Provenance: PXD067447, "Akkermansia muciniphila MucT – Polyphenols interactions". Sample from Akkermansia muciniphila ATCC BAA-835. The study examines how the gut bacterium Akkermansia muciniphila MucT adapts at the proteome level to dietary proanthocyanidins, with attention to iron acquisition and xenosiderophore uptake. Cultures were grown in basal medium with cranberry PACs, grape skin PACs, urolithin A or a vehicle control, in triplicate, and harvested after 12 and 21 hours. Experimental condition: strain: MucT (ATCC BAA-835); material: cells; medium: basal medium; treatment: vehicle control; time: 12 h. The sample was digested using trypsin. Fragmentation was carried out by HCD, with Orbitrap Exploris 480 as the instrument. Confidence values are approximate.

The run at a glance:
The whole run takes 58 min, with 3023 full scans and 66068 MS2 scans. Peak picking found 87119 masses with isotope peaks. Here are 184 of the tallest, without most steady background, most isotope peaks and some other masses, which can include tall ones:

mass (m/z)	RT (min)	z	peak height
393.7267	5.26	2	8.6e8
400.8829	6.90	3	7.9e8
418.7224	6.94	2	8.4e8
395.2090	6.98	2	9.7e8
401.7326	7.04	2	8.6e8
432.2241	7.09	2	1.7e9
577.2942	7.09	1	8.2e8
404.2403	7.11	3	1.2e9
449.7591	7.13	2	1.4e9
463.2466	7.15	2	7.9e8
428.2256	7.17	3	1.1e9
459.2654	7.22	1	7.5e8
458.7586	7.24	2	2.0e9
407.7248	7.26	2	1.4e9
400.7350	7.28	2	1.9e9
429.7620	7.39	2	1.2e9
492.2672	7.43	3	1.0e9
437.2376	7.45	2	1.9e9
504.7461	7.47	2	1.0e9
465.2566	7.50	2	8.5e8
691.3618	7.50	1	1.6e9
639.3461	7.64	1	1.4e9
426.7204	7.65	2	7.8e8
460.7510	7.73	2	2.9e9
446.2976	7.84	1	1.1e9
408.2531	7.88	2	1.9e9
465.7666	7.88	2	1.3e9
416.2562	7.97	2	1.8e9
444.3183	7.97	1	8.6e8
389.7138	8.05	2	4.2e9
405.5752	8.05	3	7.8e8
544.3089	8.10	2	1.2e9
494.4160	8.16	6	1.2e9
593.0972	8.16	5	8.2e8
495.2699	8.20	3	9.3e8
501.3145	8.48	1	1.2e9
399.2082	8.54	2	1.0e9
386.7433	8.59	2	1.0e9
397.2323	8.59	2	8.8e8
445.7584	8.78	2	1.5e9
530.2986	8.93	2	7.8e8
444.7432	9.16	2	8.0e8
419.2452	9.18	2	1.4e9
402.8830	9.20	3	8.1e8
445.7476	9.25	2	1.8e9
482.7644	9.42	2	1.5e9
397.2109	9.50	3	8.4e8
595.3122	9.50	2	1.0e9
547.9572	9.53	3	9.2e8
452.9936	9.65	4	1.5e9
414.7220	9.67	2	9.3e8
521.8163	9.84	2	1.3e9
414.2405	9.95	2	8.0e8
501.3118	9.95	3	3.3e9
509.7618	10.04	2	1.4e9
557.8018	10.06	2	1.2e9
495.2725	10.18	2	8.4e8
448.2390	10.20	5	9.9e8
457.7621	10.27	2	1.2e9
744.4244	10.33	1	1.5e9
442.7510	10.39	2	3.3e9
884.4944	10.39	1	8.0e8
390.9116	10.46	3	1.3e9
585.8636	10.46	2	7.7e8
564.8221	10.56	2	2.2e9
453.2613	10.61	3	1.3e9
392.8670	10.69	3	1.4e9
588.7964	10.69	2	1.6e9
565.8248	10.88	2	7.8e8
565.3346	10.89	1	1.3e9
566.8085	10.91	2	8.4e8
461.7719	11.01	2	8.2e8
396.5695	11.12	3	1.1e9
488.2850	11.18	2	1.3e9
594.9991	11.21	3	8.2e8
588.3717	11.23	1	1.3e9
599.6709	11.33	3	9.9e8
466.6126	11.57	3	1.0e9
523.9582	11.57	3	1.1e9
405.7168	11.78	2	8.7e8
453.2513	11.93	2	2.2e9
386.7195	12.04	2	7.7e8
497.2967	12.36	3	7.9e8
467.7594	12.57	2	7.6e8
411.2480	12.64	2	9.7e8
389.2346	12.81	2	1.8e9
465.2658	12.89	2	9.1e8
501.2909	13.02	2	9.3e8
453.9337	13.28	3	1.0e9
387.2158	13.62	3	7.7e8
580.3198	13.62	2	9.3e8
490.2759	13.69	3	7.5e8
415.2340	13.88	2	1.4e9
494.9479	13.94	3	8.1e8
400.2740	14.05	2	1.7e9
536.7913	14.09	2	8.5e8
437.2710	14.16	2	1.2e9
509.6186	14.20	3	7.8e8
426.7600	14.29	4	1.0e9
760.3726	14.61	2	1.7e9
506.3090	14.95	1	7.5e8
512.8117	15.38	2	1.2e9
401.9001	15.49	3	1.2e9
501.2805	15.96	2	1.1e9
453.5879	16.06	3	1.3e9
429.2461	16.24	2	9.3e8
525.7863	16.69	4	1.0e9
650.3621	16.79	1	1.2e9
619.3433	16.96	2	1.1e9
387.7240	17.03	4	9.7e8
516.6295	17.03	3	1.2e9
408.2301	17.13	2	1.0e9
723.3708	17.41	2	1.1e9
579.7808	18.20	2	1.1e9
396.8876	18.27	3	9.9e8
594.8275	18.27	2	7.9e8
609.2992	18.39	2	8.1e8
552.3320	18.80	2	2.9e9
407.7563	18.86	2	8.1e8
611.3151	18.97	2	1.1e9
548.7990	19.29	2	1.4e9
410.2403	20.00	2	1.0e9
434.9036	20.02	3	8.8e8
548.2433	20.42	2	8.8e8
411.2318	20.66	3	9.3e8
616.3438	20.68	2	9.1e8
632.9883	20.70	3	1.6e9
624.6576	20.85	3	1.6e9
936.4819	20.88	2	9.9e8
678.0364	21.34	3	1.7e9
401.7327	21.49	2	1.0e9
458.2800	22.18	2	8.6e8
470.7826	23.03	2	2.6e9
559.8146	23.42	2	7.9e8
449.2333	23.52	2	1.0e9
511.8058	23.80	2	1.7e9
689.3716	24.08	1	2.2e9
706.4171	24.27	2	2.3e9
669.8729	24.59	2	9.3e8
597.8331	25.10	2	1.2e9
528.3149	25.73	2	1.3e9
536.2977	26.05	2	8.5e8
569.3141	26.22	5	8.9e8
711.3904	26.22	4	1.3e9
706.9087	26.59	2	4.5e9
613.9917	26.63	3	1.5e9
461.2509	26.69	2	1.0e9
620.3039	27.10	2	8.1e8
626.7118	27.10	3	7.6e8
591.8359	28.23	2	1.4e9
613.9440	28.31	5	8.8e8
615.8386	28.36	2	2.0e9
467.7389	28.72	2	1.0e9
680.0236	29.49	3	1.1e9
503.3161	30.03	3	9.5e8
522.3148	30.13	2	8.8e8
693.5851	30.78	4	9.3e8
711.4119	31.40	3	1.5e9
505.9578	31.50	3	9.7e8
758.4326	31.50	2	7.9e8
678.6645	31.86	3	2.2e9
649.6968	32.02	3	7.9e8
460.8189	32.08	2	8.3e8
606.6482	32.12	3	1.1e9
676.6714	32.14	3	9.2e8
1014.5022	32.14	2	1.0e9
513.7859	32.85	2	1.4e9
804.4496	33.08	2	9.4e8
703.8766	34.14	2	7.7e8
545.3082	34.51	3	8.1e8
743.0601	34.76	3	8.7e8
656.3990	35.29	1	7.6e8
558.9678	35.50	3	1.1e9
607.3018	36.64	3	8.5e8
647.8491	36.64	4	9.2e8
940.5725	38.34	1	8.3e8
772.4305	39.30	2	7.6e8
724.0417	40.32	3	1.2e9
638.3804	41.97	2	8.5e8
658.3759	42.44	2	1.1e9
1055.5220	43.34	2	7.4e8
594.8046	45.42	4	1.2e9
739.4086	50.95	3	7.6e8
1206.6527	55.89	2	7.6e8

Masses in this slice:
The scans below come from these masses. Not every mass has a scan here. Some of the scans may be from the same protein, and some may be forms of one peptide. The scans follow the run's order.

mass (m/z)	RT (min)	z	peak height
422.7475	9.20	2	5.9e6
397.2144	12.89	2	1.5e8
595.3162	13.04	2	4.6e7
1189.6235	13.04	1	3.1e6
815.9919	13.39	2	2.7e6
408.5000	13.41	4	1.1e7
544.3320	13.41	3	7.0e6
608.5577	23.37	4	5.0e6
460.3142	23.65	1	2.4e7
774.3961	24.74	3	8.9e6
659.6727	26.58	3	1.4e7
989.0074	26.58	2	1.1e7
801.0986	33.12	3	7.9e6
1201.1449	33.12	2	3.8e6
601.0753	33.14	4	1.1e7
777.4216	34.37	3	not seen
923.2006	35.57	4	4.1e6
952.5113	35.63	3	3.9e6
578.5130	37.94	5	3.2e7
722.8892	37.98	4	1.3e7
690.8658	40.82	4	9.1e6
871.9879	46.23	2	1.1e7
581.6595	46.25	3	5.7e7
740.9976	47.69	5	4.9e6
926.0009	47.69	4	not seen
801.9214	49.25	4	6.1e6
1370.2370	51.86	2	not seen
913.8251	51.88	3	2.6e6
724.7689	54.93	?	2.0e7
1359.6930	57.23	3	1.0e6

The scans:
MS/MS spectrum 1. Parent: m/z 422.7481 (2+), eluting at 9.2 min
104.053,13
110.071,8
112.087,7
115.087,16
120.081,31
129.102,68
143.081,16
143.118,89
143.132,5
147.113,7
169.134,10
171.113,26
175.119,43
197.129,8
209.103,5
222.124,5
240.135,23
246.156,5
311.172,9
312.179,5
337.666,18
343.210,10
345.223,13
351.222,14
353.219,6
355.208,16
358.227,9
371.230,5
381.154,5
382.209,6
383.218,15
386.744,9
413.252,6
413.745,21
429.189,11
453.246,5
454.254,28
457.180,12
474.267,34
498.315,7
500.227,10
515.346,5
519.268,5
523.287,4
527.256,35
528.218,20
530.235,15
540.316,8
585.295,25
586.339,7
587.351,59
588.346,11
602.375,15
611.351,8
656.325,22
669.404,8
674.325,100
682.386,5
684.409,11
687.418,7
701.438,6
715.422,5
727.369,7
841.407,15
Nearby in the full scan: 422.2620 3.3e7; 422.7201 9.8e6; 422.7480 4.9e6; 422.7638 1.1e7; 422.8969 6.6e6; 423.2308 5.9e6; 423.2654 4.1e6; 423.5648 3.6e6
Ions assigned:
- y1 +R, 175.119
- y2 +A, 246.156
- y3 +V, 345.223
- y4 +E, 474.267
- y5 +L, 587.351
- y6(2+) +K, 358.227
- b3 +EKL, 371.230
- b2-18, 240.135
- b3-18, 353.219
- p-18(2+), 413.745
- imm R-17, 112.087
Proposed peptides:
1. EKLEVAR: 0.95
Probable co-eluting peptide: KTPVNAAMAAHR, 3+, precursor 422.90. Ions: y2 312.179, y3 383.218, y4 454.254, b5 540.316, y5 585.295, b6 611.351, y6 656.325, b7 682.386, y7 727.369, y8 841.407

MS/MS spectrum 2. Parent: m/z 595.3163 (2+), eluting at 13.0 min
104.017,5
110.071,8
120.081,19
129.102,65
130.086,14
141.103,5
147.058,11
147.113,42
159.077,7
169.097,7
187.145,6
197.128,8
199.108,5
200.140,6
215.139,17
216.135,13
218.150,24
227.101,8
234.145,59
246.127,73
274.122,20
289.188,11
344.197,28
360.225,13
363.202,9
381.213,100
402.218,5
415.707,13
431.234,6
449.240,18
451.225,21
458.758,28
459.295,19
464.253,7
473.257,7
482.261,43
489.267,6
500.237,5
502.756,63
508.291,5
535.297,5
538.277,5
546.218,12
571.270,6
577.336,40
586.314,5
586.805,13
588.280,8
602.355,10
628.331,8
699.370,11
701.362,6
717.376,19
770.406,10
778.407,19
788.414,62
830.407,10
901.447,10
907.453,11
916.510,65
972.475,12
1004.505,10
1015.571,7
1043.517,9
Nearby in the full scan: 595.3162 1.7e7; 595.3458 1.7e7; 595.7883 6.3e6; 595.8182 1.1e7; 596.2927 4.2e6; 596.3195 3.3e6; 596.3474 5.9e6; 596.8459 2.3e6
Ions assigned:
- y1 +K, 147.113
- y2 +A, 218.150
- y3 +A, 289.188
- y4 +A, 360.225
- y5 +E, 489.267
- y6 +I, 602.355
- y7 +D, 717.376
- y8 +A, 788.414
- y9 +K, 916.510
- y9(2+), 458.758
- y10 +V, 1015.571
- y10(2+), 508.291
- b2 +C[+71.0371]V, 274.122
- b3 +K, 402.218
- b4 +A, 473.257
- b5 +D, 588.280
- b6 +I, 701.362
- b7 +E, 830.407
- b7(2+), 415.707
- b8 +A, 901.447
- b8(2+), 451.225
- b9 +A, 972.475
- b10 +A, 1043.517
- y1-18, 129.102
- y1-17, 130.086
- y2-18, 200.140
- y7-18, 699.370
- y8-18, 770.406
- a1, 147.058
- a2, 246.127
- p-18(2+), 586.314
- p-17(2+), 586.805
Proposed peptides:
1. C[+71.0371]VKADIEAAAK: 0.90

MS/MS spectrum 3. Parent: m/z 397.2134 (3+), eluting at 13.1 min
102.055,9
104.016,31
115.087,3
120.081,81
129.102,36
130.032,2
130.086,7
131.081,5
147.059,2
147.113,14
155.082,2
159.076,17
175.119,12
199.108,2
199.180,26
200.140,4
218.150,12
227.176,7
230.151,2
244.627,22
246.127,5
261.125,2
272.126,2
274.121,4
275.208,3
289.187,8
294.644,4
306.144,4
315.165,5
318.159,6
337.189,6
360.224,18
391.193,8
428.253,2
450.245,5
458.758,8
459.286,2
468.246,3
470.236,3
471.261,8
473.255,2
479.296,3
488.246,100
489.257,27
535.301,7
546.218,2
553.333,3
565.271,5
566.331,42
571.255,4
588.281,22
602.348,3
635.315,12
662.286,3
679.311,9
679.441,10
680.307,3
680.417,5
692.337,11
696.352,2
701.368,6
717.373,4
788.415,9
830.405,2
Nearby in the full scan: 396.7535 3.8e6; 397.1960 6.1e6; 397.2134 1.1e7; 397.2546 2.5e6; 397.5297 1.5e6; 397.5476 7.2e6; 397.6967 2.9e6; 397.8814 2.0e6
Same neutral mass as scan 2, at another charge and at about the same time. The peaks in common include scan 2's y1, y2, y3, y4, y6, y7, y8 and y9(2+).
Ions assigned:
- y1 +K, 147.113
- y2 +A, 218.150
- y3 +A, 289.187
- y4 +A, 360.224
- y6 +IE, 602.348
- y7 +D, 717.373
- y8 +A, 788.415
- y9(2+) +K, 458.758
- b2 +C[+71.0371]V, 274.121
- b4 +KA, 473.255
- b5 +D, 588.281
- b5(2+), 294.644
- b6 +I, 701.368
- b7 +E, 830.405
- y1-18, 129.102
- y1-17, 130.086
- y2-18, 200.140
- y5-18, 471.261
- y9-17(2+), 450.245
- b5-17, 571.255
- a1, 147.059
- a2, 246.127
- int(EAA), 272.126
- int(KAD), 315.165
- int(KADI), 428.253
- imm E, 102.055
Proposed peptides:
1. C[+71.0371]VKADIEAAAK: 0.70

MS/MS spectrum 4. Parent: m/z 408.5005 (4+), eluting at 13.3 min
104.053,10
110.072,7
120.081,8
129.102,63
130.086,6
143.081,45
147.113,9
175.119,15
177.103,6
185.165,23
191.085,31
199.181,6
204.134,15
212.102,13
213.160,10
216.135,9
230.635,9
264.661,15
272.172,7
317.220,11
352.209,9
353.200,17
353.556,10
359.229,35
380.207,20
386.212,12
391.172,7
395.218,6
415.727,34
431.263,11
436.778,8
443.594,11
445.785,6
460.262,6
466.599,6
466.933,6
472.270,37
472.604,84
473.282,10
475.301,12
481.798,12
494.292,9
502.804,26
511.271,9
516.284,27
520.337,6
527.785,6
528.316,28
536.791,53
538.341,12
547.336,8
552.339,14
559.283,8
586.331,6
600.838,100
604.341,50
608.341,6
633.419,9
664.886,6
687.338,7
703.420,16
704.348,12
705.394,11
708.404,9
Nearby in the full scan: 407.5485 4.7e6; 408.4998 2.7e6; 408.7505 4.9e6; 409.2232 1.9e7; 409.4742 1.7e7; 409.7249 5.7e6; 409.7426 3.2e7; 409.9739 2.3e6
Ions assigned:
- y1 +K, 147.113
- y2 +G, 204.134
- y3 +I, 317.220
- y4 +N, 431.263
- y4(2+), 216.135
- y5 +P, 528.316
- y5(2+), 264.661
- b4, 520.337
- b5 +L, 633.419
- b7(2+) +KE, 445.785
- b8(2+) +N, 502.804
- b9(2+) +V, 552.339
- y1-18, 129.102
- y1-17, 130.086
- b7-18(2+), 436.778
- b8-17(2+), 494.292
- a2, 199.181
- imm H, 110.072
Proposed peptides:
1. IIRHLKENVPNIGK: 0.99

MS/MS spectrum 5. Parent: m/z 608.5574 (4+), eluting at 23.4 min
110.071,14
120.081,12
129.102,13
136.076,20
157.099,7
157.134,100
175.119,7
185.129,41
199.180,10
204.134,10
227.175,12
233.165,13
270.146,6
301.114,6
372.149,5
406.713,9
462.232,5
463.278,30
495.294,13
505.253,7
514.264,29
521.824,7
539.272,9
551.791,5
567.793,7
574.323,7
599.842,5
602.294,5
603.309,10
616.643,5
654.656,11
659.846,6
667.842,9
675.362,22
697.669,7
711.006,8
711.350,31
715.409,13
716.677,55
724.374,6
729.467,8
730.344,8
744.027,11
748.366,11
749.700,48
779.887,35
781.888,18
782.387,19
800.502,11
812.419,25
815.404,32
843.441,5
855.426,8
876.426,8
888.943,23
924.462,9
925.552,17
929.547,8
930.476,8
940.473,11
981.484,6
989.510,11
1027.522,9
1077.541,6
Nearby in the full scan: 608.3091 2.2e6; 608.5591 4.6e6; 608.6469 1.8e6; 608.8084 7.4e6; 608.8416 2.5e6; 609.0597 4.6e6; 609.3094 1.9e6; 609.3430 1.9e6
Ions assigned:
- y1 +R, 175.119
- y4 +LNC, 505.253
- y6 +GI, 675.362
- y7 +H, 812.419
- y7(2+), 406.713
- y8 +Q, 940.473
- y9 +H, 1077.541
- y9(2+), 539.272
- y12(2+) +SGI, 667.842
- y13(2+) +S, 711.350
- y14(2+) +H, 779.887
- y15(2+) +A, 815.404
- y16(2+) +F, 888.943
- y17(2+) +A, 924.462
- y17(3+), 616.643
- y18(2+) +N, 981.484
- y18(3+), 654.656
- y19(3+) +E, 697.669
- y20(3+) +G, 716.677
- y21(3+) +V, 749.700
- b2 +AI, 185.129
- y8-17(2+), 462.232
- a2, 157.134
- int(VG-28), 129.102
- int(VG), 157.099
- int(IL-28), 199.180
- int(IL), 227.175
- int(GEN), 301.114
- int(GENA), 372.149
- imm H, 110.071
- imm F, 120.081
Proposed peptides:
1. AIVGENAFAHSSGIHQHGILNCR: 0.99

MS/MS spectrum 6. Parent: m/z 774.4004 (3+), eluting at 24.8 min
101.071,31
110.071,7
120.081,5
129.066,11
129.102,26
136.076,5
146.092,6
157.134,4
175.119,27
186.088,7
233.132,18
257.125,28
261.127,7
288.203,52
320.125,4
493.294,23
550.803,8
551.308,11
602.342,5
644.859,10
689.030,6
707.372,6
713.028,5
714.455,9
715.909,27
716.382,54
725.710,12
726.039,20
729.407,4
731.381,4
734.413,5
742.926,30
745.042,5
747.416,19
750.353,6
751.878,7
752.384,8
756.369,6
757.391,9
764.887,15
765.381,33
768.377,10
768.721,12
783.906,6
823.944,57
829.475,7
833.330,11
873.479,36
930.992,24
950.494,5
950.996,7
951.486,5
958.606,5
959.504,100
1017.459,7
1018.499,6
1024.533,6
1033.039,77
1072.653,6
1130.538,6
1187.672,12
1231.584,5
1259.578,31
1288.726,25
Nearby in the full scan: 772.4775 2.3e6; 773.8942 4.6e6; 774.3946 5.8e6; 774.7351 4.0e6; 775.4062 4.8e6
Ions assigned:
- y1 +R, 175.119
- y10(2+), 602.342
- y12(2+) +NI, 715.909
- y14(2+) +TD, 823.944
- y15(2+) +V, 873.479
- y16(2+) +D, 930.992
- y17(2+) +G, 959.504
- y18(2+) +F, 1033.039
- y18(3+), 689.030
- b2 +AG, 129.066
- b3 +Q, 257.125
- y17-18(2+), 950.494
- y17-17(2+), 950.996
- y18-17(2+), 1024.533
- a2, 101.071
- p-17(3+), 768.721
- int(GQ), 186.088
- int(FGD), 320.125
- imm F, 120.081
Proposed peptides:
1. AGQFGDVTDNINTKEIVRTSR: 0.90

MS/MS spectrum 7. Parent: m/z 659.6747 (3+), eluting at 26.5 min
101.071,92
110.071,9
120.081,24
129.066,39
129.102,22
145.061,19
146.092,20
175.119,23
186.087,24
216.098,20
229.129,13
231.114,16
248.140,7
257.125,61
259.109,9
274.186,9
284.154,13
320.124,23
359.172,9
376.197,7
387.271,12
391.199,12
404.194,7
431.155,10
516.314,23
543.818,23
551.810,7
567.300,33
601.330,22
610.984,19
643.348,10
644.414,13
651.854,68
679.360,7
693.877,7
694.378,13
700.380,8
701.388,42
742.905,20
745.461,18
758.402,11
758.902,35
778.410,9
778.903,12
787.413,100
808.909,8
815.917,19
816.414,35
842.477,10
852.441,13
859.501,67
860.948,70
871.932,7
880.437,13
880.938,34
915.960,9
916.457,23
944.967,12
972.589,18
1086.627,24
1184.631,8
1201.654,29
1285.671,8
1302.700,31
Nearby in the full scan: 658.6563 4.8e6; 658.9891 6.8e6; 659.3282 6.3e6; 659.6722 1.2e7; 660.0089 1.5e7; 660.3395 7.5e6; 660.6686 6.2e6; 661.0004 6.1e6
Compared with scan 6, the neutral mass is about 344.18 Da lighter. The peaks in common include that scan's b2, b3 and y1. Moved by the same mass, divided by the ion's charge: that scan's y12(2+) to 543.818 (y9(2+) here), y14(2+) to 651.854 (y11(2+) here), y15(2+) to 701.388 (y12(2+) here), y16(2+) to 758.902 (y13(2+) here), y17(2+) to 787.413 (y14(2+) here).
Ions assigned:
- y1 +R, 175.119
- y2 +V, 274.186
- y3 +I, 387.271
- y4 +E, 516.314
- y5 +K, 644.414
- y6 +T, 745.461
- y7 +N, 859.501
- y8 +I, 972.589
- y9 +N, 1086.627
- y9(2+), 543.818
- y10 +D, 1201.654
- y10(2+), 601.330
- y11 +T, 1302.700
- y11(2+), 651.854
- y12(2+) +V, 701.388
- y13(2+) +D, 758.902
- y14(2+) +G, 787.413
- y15(2+) +F, 860.948
- b2 +AG, 129.066
- b3 +Q, 257.125
- b4 +F, 404.194
- y7-17, 842.477
- y10-17, 1184.631
- y11-17, 1285.671
- y14-18(2+), 778.410
- y14-17(2+), 778.903
- y15-17(2+), 852.441
- y16-17(2+), 916.457
- y17-17(2+), 944.967
- a2, 101.071
- a3, 229.129
- a4, 376.197
- int(GQ), 186.087
- int(NT), 216.098
- int(FGD), 320.124
- imm F, 120.081
Proposed peptides:
1. AGQFGDVTDNINTKEIVR: 0.99

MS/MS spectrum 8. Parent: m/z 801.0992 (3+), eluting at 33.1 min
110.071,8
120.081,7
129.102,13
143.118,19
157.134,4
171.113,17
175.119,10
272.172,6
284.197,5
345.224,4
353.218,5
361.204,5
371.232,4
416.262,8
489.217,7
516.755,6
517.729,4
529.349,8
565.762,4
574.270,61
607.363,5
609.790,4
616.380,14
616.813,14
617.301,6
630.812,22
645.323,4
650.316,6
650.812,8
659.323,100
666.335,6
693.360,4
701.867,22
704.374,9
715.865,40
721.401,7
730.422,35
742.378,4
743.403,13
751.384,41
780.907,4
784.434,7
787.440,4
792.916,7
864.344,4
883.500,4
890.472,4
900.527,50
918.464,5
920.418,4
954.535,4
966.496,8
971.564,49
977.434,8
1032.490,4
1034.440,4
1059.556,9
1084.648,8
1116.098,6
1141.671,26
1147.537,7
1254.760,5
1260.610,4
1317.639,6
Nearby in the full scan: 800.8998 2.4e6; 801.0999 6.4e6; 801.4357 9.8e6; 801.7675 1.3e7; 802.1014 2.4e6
Ions assigned:
- y1 +R, 175.119
- y3 +AV, 345.224
- y4 +A, 416.262
- y5 +L, 529.349
- y6 +S, 616.380
- y7 +N, 730.422
- y9 +VA, 900.527
- y10 +A, 971.564
- y11 +L, 1084.648
- y12 +G, 1141.671
- y13 +L, 1254.760
- y18(2+), 966.496
- y20(2+) +SV, 1059.556
- y21(2+) +I, 1116.098
- b2 +AV, 171.113
- b3 +I, 284.197
- b4 +S, 371.232
- b6 +VH, 607.363
- b8 +C[+71.0371]H, 918.464
- b9(2+) +N, 516.755
- b10 +D, 1147.537
- b10(2+), 574.270
- b11 +L, 1260.610
- b11(2+), 630.812
- b12 +G, 1317.639
- b12(2+), 659.323
- b13(2+) +L, 715.865
- b14(2+) +A, 751.384
- y8-17, 784.434
- y9-17, 883.500
- y10-17, 954.535
- b4-18, 353.218
- b10-17(2+), 565.762
- b12-18(2+), 650.316
- b12-17(2+), 650.812
- b14-18(2+), 742.378
- a2, 143.118
- a8, 890.472
- imm H, 110.071
Proposed peptides:
1. AVISVHC[+71.0371]HNDLGLAVANSLAAVR: 0.75

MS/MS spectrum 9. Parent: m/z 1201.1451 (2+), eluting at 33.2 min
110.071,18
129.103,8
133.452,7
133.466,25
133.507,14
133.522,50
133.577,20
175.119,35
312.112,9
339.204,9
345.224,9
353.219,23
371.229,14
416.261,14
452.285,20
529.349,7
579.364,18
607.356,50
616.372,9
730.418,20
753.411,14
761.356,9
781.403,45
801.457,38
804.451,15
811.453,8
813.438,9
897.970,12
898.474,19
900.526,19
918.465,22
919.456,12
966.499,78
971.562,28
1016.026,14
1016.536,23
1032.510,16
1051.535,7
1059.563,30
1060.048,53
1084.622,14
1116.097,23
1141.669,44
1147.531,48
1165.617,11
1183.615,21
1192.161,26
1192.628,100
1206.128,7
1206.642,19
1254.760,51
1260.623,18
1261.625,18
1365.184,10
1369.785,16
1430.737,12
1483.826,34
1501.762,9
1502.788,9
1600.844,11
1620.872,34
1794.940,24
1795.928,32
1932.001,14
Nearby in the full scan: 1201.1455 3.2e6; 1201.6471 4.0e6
Ions assigned:
- y1 +R, 175.119
- y3 +AV, 345.224
- y4 +A, 416.261
- y5 +L, 529.349
- y6 +S, 616.372
- y7 +N, 730.418
- y8 +A, 801.457
- y9 +V, 900.526
- y10 +A, 971.562
- y12 +GL, 1141.669
- y13 +L, 1254.760
- y14 +D, 1369.785
- y15 +N, 1483.826
- y16 +H, 1620.872
- y17 +C[+71.0371], 1794.940
- y17(2+), 897.970
- y18 +H, 1932.001
- y18(2+), 966.499
- y19(2+) +V, 1016.026
- y20(2+) +S, 1059.563
- y21(2+) +I, 1116.097
- y22(2+) +V, 1165.617
- b4, 371.229
- b6 +VH, 607.356
- b7 +C[+71.0371], 781.403
- b8 +H, 918.465
- b9 +N, 1032.510
- b10 +D, 1147.531
- b11 +L, 1260.623
- b13 +GL, 1430.737
- b14 +A, 1501.762
- b15 +V, 1600.844
- b4-18, 353.219
- b5-18, 452.285
- a6, 579.364
- a7, 753.411
- p-17(2+), 1192.628
- int(HC[+71.0371]), 312.112
- imm H, 110.071
- y17(2+) M+1, 898.474
- y19(2+) M+1, 1016.536
- b11 M+1, 1261.625
Proposed peptides:
1. AVISVHC[+71.0371]HNDLGLAVANSLAAVR: 0.90

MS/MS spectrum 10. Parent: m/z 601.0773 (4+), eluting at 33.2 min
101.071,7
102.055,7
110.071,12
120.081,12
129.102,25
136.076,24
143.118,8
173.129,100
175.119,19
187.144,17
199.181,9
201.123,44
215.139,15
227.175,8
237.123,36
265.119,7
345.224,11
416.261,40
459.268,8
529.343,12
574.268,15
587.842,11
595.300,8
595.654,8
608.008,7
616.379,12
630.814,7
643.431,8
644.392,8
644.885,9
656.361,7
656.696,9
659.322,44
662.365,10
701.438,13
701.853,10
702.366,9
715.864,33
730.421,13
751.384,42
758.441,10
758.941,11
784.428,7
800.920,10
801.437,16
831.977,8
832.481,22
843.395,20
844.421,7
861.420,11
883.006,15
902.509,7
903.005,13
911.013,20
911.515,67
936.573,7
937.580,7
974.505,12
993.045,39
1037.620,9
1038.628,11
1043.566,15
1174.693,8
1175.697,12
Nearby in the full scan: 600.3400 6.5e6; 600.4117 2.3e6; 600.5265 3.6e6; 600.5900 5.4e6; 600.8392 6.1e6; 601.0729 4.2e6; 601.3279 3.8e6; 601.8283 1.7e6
The same neutral mass as scan 9, in a different charge state and at about the same time. The peaks in common include scan 9's y1, y3, y4, y5, y6 and y7.
Ions assigned:
- y1 +R, 175.119
- y3 +AV, 345.224
- y4 +A, 416.261
- y5 +L, 529.343
- y6 +S, 616.379
- y7 +N, 730.421
- b10(2+), 574.268
- b11(2+) +L, 630.814
- b12(2+) +G, 659.322
- b13(2+) +L, 715.864
- b14(2+) +A, 751.384
- b15(2+) +V, 800.920
- y8-17, 784.428
- a2, 143.118
- imm H, 110.071
Proposed peptides:
1. AVISVHC[+71.0371]HNDLGLAVANSLAAVR: 0.65

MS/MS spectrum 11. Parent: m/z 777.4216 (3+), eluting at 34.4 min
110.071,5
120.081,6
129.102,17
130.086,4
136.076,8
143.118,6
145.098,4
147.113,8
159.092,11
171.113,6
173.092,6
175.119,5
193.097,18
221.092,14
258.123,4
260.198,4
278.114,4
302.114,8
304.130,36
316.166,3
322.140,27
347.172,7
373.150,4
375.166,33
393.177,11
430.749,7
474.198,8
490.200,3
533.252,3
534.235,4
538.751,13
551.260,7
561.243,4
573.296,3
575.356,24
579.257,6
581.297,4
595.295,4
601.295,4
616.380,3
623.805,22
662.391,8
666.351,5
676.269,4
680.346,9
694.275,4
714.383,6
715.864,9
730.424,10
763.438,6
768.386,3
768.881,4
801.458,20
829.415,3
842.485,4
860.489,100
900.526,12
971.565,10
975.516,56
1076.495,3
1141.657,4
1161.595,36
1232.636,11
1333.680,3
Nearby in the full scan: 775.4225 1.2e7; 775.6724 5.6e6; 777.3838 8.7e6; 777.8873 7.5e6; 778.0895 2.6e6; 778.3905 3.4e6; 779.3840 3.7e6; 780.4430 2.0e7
Against scan 9, this peptide measures about 71.03 Da lighter. Recurring here: that scan's y1, y6, y7, y8, y9 and y10. Moved by the same mass: that scan's b10 to 1076.495.
Ions assigned:
- y1 +R, 175.119
- y6, 616.380
- y7 +N, 730.424
- y8 +A, 801.458
- y9 +V, 900.526
- y10 +A, 971.565
- b2 +AV, 171.113
- b10, 1076.495
- b10(2+), 538.751
- b11(2+) +L, 595.295
- b12(2+) +G, 623.805
- b13(2+) +L, 680.346
- b14(2+) +A, 715.864
- b8-18, 829.415
- a2, 143.118
- imm H, 110.071
Proposed peptides:
1. AVISVHCHNDLGLAVANSLAAVR: 0.90
Probable co-eluting peptide: GYTAWDPTSPAFIK, 2+, precursor 777.38. Ions: y1 147.113, b2 221.092, y2 260.198, b3 322.140, b4 393.177, y5 575.356, b5 579.257, y6 662.391, y7 763.438, y8 860.489, y9 975.516, y10 1161.595, y11 1232.636, y12 1333.680

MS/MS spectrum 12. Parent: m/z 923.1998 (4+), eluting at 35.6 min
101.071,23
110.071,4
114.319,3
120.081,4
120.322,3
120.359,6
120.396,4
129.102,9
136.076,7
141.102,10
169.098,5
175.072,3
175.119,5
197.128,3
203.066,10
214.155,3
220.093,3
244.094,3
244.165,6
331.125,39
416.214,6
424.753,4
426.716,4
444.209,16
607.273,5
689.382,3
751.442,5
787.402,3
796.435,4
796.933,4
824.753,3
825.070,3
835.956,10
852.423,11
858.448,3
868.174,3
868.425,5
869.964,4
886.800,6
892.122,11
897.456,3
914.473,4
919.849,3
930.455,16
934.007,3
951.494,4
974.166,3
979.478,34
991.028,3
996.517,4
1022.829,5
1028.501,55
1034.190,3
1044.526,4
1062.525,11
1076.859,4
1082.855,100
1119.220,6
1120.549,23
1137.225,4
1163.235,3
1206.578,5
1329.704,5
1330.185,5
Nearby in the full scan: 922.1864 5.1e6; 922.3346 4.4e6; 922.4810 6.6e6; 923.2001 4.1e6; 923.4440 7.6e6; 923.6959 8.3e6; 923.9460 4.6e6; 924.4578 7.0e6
Ions assigned:
- y1 +R, 175.119
- y15(2+), 835.956
- y17(2+) +QC, 951.494
- y19(2+) +GE, 1044.526
- y22(3+) +LRD, 824.753
- y23(3+) +T, 858.448
- y24(3+) +T, 892.122
- y25(3+) +D, 930.455
- y26(3+) +F, 979.478
- y27(3+) +F, 1028.501
- y28(3+) +Y, 1082.855
- y29(3+) +I, 1120.549
- y30(3+) +Q, 1163.235
- b2 +SD, 203.066
- b3 +Q, 331.125
- b4 +I, 444.209
- b5 +Y, 607.273
- a2, 175.072
- a4, 416.214
- int(DQ), 244.094
- imm Q, 101.071
- imm F, 120.081
- imm Y, 136.076
Proposed peptides:
1. SDQIYFFDTTLRDGEQCPGASMNLREKLEVAR: 0.90

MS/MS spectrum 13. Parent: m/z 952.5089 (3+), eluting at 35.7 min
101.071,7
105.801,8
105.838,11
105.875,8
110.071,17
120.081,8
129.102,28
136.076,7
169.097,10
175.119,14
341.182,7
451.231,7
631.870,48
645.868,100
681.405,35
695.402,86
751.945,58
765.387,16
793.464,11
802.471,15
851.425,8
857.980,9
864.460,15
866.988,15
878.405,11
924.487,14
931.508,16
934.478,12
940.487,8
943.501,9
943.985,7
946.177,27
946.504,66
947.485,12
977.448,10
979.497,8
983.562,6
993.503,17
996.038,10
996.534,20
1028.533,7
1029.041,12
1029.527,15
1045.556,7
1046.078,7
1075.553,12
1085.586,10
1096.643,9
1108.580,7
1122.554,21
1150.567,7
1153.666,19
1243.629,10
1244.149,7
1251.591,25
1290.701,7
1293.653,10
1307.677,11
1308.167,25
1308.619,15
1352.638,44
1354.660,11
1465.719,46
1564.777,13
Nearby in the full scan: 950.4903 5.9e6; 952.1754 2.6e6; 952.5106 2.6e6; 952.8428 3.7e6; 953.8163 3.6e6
Ions assigned:
- y1 +R, 175.119
- y3 +FE, 451.231
- y6 +NTV, 765.387
- y7 +V, 864.460
- y8 +E, 993.503
- y9 +E, 1122.554
- y10 +E, 1251.591
- y11 +T, 1352.638
- y12 +L, 1465.719
- y13 +V, 1564.777
- y14(2+) +H, 851.425
- b9, 983.562
- b10 +L, 1096.643
- b11 +G, 1153.666
- b12(2+) +H, 645.868
- b13(2+) +V, 695.402
- b14(2+) +L, 751.945
- b15(2+) +T, 802.471
- b16(2+) +E, 866.988
- b17(2+) +E, 931.508
- b18(2+) +E, 996.038
- b19(2+) +V, 1045.556
- b15-18(2+), 793.464
- b16-18(2+), 857.980
- p-18(3+), 946.177
- p-17(3+), 946.504
- imm Q, 101.071
- imm H, 110.071
- imm F, 120.081
- b18(2+) M+1, 996.534
Proposed peptides:
1. AAVKSRLEQLGHVLTEEEVNTVFER as its M+1 isotope: 0.99

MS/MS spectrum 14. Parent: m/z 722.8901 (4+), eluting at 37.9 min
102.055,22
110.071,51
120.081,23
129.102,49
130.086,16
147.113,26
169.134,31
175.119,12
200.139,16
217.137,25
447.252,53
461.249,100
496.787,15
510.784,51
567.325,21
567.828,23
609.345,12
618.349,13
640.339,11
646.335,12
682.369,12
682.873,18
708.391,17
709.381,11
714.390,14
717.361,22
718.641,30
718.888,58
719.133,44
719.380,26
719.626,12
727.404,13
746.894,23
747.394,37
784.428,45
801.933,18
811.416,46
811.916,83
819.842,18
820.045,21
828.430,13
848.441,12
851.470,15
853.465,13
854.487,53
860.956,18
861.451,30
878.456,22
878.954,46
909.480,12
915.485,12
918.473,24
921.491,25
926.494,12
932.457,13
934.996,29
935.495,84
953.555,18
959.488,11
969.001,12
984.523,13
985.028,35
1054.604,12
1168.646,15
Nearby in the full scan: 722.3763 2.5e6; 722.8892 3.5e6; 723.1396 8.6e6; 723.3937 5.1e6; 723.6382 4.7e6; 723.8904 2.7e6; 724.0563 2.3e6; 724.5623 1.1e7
Ions assigned:
- y1 +K, 147.113
- y6, 854.487
- y7 +V, 953.555
- y8 +T, 1054.604
- y9 +N, 1168.646
- y14(2+), 878.456
- y15(2+) +L, 934.996
- y16(2+) +V, 984.523
- b6, 727.404
- b7 +G, 784.428
- b8 +H, 921.491
- b8(2+), 461.249
- b9(2+) +V, 510.784
- b10(2+) +L, 567.325
- b12(2+) +TE, 682.369
- b13(2+) +E, 746.894
- b14(2+) +E, 811.416
- b15(2+) +V, 860.956
- y1-18, 129.102
- y1-17, 130.086
- b17-18(2+), 959.488
- imm E, 102.055
- imm H, 110.071
- imm F, 120.081
- b10(2+) M+1, 567.828
- b12(2+) M+1, 682.873
- b13(2+) M+1, 747.394
- b14(2+) M+1, 811.916
- b15(2+) M+1, 861.451
- y14(2+) M+1, 878.954
Proposed peptides:
1. SRLEQLGHVLTEEEVNTVFERFKK: 0.99

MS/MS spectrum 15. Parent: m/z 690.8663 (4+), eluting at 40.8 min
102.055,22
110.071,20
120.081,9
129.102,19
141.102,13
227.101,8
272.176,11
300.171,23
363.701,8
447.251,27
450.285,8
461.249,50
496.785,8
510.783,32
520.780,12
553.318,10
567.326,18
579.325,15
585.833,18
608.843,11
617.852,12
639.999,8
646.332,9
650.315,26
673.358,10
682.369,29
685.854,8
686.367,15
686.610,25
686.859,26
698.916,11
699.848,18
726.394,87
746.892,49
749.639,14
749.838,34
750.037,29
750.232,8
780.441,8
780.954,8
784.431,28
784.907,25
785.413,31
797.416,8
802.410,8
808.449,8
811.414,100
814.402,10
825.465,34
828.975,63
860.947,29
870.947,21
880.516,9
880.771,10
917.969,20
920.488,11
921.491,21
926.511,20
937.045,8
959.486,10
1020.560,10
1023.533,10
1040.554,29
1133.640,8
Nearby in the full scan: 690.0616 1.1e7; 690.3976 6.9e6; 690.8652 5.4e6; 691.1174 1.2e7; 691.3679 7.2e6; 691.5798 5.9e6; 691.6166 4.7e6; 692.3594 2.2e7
Compared with scan 14, this peptide measures about 128.10 Da lighter. Recurring here: scan 14's b8, b8(2+), b9(2+), b10(2+), b12(2+), b13(2+), b14(2+) and b15(2+). Moved by the same mass, divided by the ion's charge: scan 14's y6 to 726.394 (y5 here), y7 to 825.465 (y6 here), y8 to 926.511 (y7 here), y9 to 1040.554 (y8 here), y14(2+) to 814.402 (y13(2+) here).
Ions assigned:
- y3 +RFK, 450.285
- y4 +E, 579.325
- y5 +F, 726.394
- y5(2+), 363.701
- y6 +V, 825.465
- y7 +T, 926.511
- y8 +N, 1040.554
- y8(2+), 520.780
- y13(2+), 814.402
- y14(2+) +L, 870.947
- y15(2+) +V, 920.488
- b7, 784.431
- b8 +H, 921.491
- b8(2+), 461.249
- b9 +V, 1020.560
- b9(2+), 510.783
- b10 +L, 1133.640
- b10(2+), 567.326
- b11(2+) +T, 617.852
- b12(2+) +E, 682.369
- b13(2+) +E, 746.892
- b14(2+) +E, 811.414
- b15(2+) +V, 860.947
- b16(2+) +N, 917.969
- y1-18, 129.102
- y8-17, 1023.533
- b11-18(2+), 608.843
- b14-18(2+), 802.410
- b17-18(2+), 959.486
- p-18(4+), 686.367
- p-17(4+), 686.610
- imm E, 102.055
- imm H, 110.071
- imm F, 120.081
- p-17(4+) M+1, 686.859
Proposed peptides:
1. SRLEQLGHVLTEEEVNTVFERFK: 0.99

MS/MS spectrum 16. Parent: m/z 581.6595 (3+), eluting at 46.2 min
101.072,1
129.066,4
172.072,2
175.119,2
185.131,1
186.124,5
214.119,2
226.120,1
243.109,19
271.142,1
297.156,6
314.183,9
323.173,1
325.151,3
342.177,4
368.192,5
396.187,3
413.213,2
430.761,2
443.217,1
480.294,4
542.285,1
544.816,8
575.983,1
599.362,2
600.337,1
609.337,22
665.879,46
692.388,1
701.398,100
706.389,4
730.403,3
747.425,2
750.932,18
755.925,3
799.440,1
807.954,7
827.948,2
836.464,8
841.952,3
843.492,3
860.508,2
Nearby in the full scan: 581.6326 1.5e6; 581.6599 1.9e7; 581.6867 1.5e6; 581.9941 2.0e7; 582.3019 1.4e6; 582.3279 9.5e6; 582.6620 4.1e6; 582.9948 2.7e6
Ions assigned:
- y1 +R, 175.119
- y6, 747.425
- y7 +I, 860.508
- y7(2+), 430.761
- y8(2+) +V, 480.294
- y9(2+) +E, 544.816
- y10(2+) +E, 609.337
- y11(2+) +L, 665.879
- y12(2+) +A, 701.398
- y13(2+) +V, 750.932
- y14(2+) +N, 807.954
- y15(2+) +G, 836.464
- b2 +AG, 129.066
- b3 +N, 243.109
- b4 +V, 342.177
- b5 +A, 413.213
- y5-17, 599.362
- y6-17, 730.403
- y7-17, 843.492
- y10-18(2+), 600.337
- y12-18(2+), 692.388
- y14-17(2+), 799.440
- y15-17(2+), 827.948
- b4-17, 325.151
- b5-17, 396.187
- a2, 101.072
- a4, 314.183
- p-17(3+), 575.983
- int(GN), 172.072
- int(NV-28), 186.124
- int(NV), 214.119
- int(GNV), 271.142
- int(ALEE), 443.217
Proposed peptides:
1. AGNVALEEVIMALRTR: 0.99

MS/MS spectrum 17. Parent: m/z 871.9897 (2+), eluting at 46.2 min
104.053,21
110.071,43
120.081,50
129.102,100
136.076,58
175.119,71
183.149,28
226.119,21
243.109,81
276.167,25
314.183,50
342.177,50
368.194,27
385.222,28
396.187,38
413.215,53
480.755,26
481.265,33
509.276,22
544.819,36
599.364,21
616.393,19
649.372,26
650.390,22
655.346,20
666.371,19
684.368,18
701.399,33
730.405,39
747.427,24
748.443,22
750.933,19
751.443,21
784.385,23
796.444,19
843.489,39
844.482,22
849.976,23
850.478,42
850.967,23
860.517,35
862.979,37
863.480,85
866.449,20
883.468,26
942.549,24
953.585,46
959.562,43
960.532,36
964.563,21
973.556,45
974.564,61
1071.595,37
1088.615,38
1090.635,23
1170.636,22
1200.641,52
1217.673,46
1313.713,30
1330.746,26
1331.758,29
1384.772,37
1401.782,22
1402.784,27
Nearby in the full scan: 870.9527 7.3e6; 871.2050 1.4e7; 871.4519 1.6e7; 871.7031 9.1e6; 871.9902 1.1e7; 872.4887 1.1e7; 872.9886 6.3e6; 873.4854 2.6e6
The same neutral mass as scan 16, in a different charge state and at about the same time. Shared peaks include that scan's b4, b5, y1, y6, y7, y9(2+), y12(2+) and y13(2+).
Ions assigned:
- y1 +R, 175.119
- y2 +T, 276.167
- y5 +ALR, 616.393
- y6 +M, 747.427
- y7 +I, 860.517
- y9 +EV, 1088.615
- y9(2+), 544.819
- y10 +E, 1217.673
- y11 +L, 1330.746
- y12 +A, 1401.782
- y12(2+), 701.399
- y13(2+) +V, 750.933
- b3 +AGN, 243.109
- b4 +V, 342.177
- b5 +A, 413.215
- b7 +LE, 655.346
- b8 +E, 784.385
- b9 +V, 883.468
- y5-17, 599.364
- y6-17, 730.405
- y7-17, 843.489
- y8-17, 942.549
- y9-17, 1071.595
- y10-17, 1200.641
- y11-17, 1313.713
- y12-17, 1384.772
- b5-17, 396.187
- b6-17, 509.276
- a4, 314.183
- a5, 385.222
- p-18(2+), 862.979
- p-17(2+), 863.480
- imm M, 104.053
- y11 M+1, 1331.758
- y12 M+1, 1402.784
Proposed peptides:
1. AGNVALEEVIMALRTR: 0.90

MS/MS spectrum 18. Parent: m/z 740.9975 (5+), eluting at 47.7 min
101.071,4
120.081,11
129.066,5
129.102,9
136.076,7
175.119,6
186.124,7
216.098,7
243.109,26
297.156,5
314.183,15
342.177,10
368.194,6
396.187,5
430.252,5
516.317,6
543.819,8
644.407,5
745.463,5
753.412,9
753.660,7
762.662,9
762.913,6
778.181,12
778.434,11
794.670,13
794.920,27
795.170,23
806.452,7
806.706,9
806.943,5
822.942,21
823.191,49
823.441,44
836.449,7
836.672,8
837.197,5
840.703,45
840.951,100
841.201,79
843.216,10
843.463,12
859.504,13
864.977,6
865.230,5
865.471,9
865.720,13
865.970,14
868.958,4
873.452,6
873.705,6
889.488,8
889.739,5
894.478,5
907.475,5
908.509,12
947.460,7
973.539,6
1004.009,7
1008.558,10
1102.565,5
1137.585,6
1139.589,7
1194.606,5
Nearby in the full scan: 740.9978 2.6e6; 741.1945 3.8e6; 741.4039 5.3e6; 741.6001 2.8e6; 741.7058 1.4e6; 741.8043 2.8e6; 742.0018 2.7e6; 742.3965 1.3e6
Relative to scan 7, the neutral mass is about 1723.95 Da heavier. Recurring here: that scan's b2, y1, y4, y5, y6, y7 and y9(2+).
Ions assigned:
- y1 +R, 175.119
- y4 +EIV, 516.317
- y5 +K, 644.407
- y6 +T, 745.463
- y7 +N, 859.504
- y7(2+), 430.252
- y9(2+) +NI, 543.819
- b2 +AG, 129.066
- b3 +N, 243.109
- b4 +V, 342.177
- b5-17, 396.187
- b17-18(2+), 889.488
- a2, 101.071
- a4, 314.183
- imm F, 120.081
Proposed peptides:
1. AGNVALEEVIMALRTRAGQFGDVTDNINTKEIVR: 0.90

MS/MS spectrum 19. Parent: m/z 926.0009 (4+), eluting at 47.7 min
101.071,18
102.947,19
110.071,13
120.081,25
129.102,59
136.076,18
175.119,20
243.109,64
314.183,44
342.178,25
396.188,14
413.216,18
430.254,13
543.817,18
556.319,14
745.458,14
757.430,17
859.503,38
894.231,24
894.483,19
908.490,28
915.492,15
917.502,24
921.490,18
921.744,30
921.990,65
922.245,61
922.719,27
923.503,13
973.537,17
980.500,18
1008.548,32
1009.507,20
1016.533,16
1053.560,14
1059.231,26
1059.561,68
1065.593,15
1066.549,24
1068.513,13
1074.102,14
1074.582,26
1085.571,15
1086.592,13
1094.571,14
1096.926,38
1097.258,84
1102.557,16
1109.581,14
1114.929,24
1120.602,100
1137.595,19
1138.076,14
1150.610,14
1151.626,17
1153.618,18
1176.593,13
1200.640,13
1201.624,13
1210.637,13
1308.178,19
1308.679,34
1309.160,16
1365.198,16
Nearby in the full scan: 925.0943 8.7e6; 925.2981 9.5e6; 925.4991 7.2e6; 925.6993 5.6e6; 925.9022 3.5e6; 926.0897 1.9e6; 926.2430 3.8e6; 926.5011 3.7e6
Same neutral mass as scan 18, in a different charge state and at about the same time. Shared peaks include that scan's b3, b4, y1, y6, y7, y7(2+) and y9(2+).
Ions assigned:
- y1 +R, 175.119
- y6, 745.458
- y7 +N, 859.503
- y7(2+), 430.254
- y9(2+) +NI, 543.817
- y28(3+), 1059.231
- y29(3+) +L, 1096.926
- y30(3+) +A, 1120.602
- y31(3+) +V, 1153.618
- y33(3+) +GN, 1210.637
- b3 +AGN, 243.109
- b4 +V, 342.178
- b5 +A, 413.216
- b22(2+), 1150.610
- b25(2+) +VTD, 1308.178
- b26(2+) +N, 1365.198
- y18-17(2+), 980.500
- b5-17, 396.188
- b11-18, 1109.581
- a2, 101.071
- a4, 314.183
- p-18(4+), 921.490
- p-17(4+), 921.744
- imm F, 120.081
- p-17(4+) M+1, 921.990
- p-17(4+) M+2, 922.245
- y28(3+) M+1, 1059.561
- y29(3+) M+1, 1097.258
- b25(2+) M+1, 1308.679
Proposed peptides:
1. AGNVALEEVIMALRTRAGQFGDVTDNINTKEIVR: 0.90

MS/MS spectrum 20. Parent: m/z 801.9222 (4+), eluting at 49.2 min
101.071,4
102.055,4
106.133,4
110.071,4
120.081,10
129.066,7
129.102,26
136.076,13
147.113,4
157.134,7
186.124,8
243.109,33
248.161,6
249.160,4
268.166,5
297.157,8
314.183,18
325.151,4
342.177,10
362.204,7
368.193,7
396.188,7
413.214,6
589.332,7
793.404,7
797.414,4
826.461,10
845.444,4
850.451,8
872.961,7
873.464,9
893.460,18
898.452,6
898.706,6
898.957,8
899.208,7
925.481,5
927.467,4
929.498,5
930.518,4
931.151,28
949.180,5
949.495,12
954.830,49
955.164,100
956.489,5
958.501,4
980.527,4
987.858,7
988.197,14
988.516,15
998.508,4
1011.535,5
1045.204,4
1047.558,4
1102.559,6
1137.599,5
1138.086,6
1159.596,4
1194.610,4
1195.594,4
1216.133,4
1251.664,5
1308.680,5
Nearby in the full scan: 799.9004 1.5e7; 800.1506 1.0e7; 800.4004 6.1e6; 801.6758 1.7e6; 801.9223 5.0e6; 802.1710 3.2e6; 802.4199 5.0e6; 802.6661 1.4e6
Ions assigned:
- y1 +K, 147.113
- y2 +T, 248.161
- y3 +N, 362.204
- y5 +NI, 589.332
- y23(3+), 850.451
- y24(3+) +E, 893.460
- y25(3+) +L, 931.151
- y26(3+) +A, 954.830
- y27(3+) +V, 987.858
- b2 +AG, 129.066
- b3 +N, 243.109
- b4 +V, 342.177
- b5 +A, 413.214
- y1-18, 129.102
- b4-17, 325.151
- b5-17, 396.188
- a2, 101.071
- a4, 314.183
- p-17(4+), 797.414
- imm E, 102.055
- imm F, 120.081
- y26(3+) M+1, 955.164
- y27(3+) M+1, 988.197
Proposed peptides:
1. AGNVALEEVIMALRTRAGQFGDVTDNINTK as its M+1 isotope: 0.90

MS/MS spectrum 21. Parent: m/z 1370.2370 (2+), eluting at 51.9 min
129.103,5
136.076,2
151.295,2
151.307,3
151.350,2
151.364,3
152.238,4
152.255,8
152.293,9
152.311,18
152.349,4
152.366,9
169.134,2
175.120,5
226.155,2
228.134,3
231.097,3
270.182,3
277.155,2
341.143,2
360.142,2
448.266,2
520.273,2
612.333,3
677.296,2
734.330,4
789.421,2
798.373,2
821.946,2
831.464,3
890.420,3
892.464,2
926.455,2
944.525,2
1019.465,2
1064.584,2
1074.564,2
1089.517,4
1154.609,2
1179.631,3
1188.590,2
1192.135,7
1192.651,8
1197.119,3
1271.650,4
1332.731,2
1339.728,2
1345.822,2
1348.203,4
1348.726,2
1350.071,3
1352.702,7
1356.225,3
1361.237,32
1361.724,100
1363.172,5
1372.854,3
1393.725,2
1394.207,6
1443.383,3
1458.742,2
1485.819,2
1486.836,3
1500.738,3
Ions assigned:
- y1 +R, 175.120
- y7, 831.464
- y14, 1485.819
- y23(2+), 1192.135
- b2 +QV, 228.134
- y12-18, 1339.728
- y22-18(2+), 1154.609
- p-18(2+), 1361.237
- p-17(2+), 1361.724
Proposed peptides:
1. QVEGTINGIGERAGNVALEEVIMALR: 0.60

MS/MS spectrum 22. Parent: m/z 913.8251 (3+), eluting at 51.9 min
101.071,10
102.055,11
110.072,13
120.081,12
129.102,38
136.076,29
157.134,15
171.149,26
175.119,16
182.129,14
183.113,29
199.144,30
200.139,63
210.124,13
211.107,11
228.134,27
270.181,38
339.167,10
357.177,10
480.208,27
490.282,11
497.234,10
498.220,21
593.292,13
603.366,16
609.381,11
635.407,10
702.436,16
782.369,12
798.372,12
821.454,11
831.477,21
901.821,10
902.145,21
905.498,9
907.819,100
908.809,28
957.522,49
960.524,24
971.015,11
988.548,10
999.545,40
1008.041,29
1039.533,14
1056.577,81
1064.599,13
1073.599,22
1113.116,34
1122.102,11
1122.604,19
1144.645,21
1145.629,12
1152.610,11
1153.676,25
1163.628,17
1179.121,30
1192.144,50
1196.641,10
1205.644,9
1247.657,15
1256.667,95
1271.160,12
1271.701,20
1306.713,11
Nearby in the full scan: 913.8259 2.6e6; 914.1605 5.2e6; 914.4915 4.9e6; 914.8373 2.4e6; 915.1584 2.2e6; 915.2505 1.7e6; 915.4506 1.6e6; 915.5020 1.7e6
Ions assigned:
- y1 +R, 175.119
- y4 +MAL, 490.282
- y5 +I, 603.366
- y6 +V, 702.436
- y7 +E, 831.477
- y8 +E, 960.524
- y9 +L, 1073.599
- y10 +A, 1144.645
- y15(2+), 821.454
- y19(2+), 999.545
- y20(2+) +N, 1056.577
- y21(2+) +I, 1113.116
- y22(2+) +T, 1163.628
- y23(2+) +G, 1192.144
- y24(2+) +E, 1256.667
- b2 +QV, 228.134
- b3 +E, 357.177
- y17-18(2+), 905.498
- y24-18(2+), 1247.657
- b2-18, 210.124
- b2-17, 211.107
- b3-18, 339.167
- b5-18, 497.234
- b5-17, 498.220
- b8-17, 782.369
- a1, 101.071
- a2, 200.139
- p-18(3+), 907.819
- imm E, 102.055
Proposed peptides:
1. QVEGTINGIGERAGNVALEEVIMALR: 0.99

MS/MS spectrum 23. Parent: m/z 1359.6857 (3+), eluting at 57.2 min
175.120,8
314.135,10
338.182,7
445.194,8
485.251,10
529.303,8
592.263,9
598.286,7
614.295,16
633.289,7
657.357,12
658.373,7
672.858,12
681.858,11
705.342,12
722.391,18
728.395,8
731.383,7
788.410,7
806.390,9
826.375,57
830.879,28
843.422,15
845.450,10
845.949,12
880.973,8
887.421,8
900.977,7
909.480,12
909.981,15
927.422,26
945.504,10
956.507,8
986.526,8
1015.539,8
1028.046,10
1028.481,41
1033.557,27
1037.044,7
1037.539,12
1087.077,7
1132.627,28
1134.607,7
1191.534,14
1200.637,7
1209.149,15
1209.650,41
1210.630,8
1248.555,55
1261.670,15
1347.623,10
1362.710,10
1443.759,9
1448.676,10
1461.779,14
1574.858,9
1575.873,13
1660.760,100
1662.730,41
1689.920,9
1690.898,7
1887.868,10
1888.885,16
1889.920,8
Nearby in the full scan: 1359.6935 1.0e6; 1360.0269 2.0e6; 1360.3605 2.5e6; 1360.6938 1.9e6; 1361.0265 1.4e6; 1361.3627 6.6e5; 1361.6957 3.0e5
Ions assigned:
- y1 +R, 175.120
- y2 +Y, 338.182
- y3 +F, 485.251
- y4 +E, 614.295
- y6 +PD, 826.375
- y7 +T, 927.422
- y8 +T, 1028.481
- y9 +Y, 1191.534
- y10 +G, 1248.555
- y11 +V, 1347.623
- y12 +T, 1448.676
- y14 +PD, 1660.760
- y14(2+), 830.879
- y15(2+) +I, 887.421
- y16 +N, 1887.868
- b4, 445.194
- b5 +F, 592.263
- b6 +L, 705.342
- b7 +T, 806.390
- b9 +KV, 1033.557
- b10 +V, 1132.627
- b11 +E, 1261.670
- b12 +T, 1362.710
- b12(2+), 681.858
- b13 +V, 1461.779
- b14 +I, 1574.858
- b15 +D, 1689.920
- b15(2+), 845.450
- b16(2+) +A, 880.973
- b17(2+) +G, 909.480
- b23(2+), 1209.149
- b28(2+), 1443.759
- b9-18, 1015.539
- b12-18(2+), 672.858
- b13-18(2+), 722.391
- b17-17(2+), 900.977
- b19-18(2+), 986.526
- b20-18(2+), 1037.044
- b20-17(2+), 1037.539
- b21-17(2+), 1087.077
- b23-17(2+), 1200.637
- int(PDT), 314.135
- int(PDTVGY), 633.289
- b15(2+) M+1, 845.949
- b17(2+) M+1, 909.981
- b23(2+) M+1, 1209.650
- b14 M+1, 1575.873
- y16 M+1, 1888.885
Proposed peptides:
1. TDLDFLTKVVETVIDAGATTVNIPDTVGYTTPDEFYR: 0.99

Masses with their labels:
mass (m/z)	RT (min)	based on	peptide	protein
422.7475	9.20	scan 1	EKLEVAR	leuA
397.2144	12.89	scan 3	C[+71.0371]VKADIEAAAK (uncertain)	leuA, if the peptide is right
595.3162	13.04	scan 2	C[+71.0371]VKADIEAAAK	leuA
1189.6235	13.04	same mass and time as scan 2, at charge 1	C[+71.0371]VKADIEAAAK	leuA
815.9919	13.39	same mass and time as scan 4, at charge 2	IIRHLKENVPNIGK	leuA
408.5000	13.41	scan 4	IIRHLKENVPNIGK	leuA
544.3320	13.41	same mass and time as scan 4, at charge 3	IIRHLKENVPNIGK	leuA
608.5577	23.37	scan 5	AIVGENAFAHSSGIHQHGILNCR	leuA
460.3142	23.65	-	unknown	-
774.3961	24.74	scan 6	AGQFGDVTDNINTKEIVRTSR	leuA
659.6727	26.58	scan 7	AGQFGDVTDNINTKEIVR	leuA
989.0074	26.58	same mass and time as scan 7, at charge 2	AGQFGDVTDNINTKEIVR	leuA
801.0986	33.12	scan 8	AVISVHC[+71.0371]HNDLGLAVANSLAAVR (uncertain)	leuA, if the peptide is right
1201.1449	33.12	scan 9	AVISVHC[+71.0371]HNDLGLAVANSLAAVR	leuA
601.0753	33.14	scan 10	AVISVHC[+71.0371]HNDLGLAVANSLAAVR (uncertain)	leuA, if the peptide is right
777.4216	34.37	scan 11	AVISVHCHNDLGLAVANSLAAVR	leuA
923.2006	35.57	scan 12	SDQIYFFDTTLRDGEQCPGASMNLREKLEVAR	leuA
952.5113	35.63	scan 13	AAVKSRLEQLGHVLTEEEVNTVFER as its M+1 isotope	leuA
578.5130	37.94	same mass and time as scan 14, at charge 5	SRLEQLGHVLTEEEVNTVFERFKK	leuA
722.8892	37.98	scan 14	SRLEQLGHVLTEEEVNTVFERFKK	leuA
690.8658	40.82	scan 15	SRLEQLGHVLTEEEVNTVFERFK	leuA
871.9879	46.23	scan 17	AGNVALEEVIMALRTR	leuA
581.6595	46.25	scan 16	AGNVALEEVIMALRTR	leuA
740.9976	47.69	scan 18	AGNVALEEVIMALRTRAGQFGDVTDNINTKEIVR	leuA
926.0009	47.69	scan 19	AGNVALEEVIMALRTRAGQFGDVTDNINTKEIVR	leuA
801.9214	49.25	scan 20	AGNVALEEVIMALRTRAGQFGDVTDNINTK as its M+1 isotope	leuA
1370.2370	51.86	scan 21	QVEGTINGIGERAGNVALEEVIMALR (uncertain)	leuA, if the peptide is right
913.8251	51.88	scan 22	QVEGTINGIGERAGNVALEEVIMALR	leuA
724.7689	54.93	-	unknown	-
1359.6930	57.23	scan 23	TDLDFLTKVVETVIDAGATTVNIPDTVGYTTPDEFYR	leuA

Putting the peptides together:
- Scans 1, 2, 4, 5, 6, 7, 9, 11, 12, 13, 14, 15, 16, 17, 18, 19, 20, 22 and 23: 16 peptides of 2-isopropylmalate synthase (leuA, B2ULC1). These scans cover residues 2-33, 76-86, 147-220, 225-273, 288-310 and 337-364 of its 518 residues. Scans 3, 8, 10 and 21 may belong here too.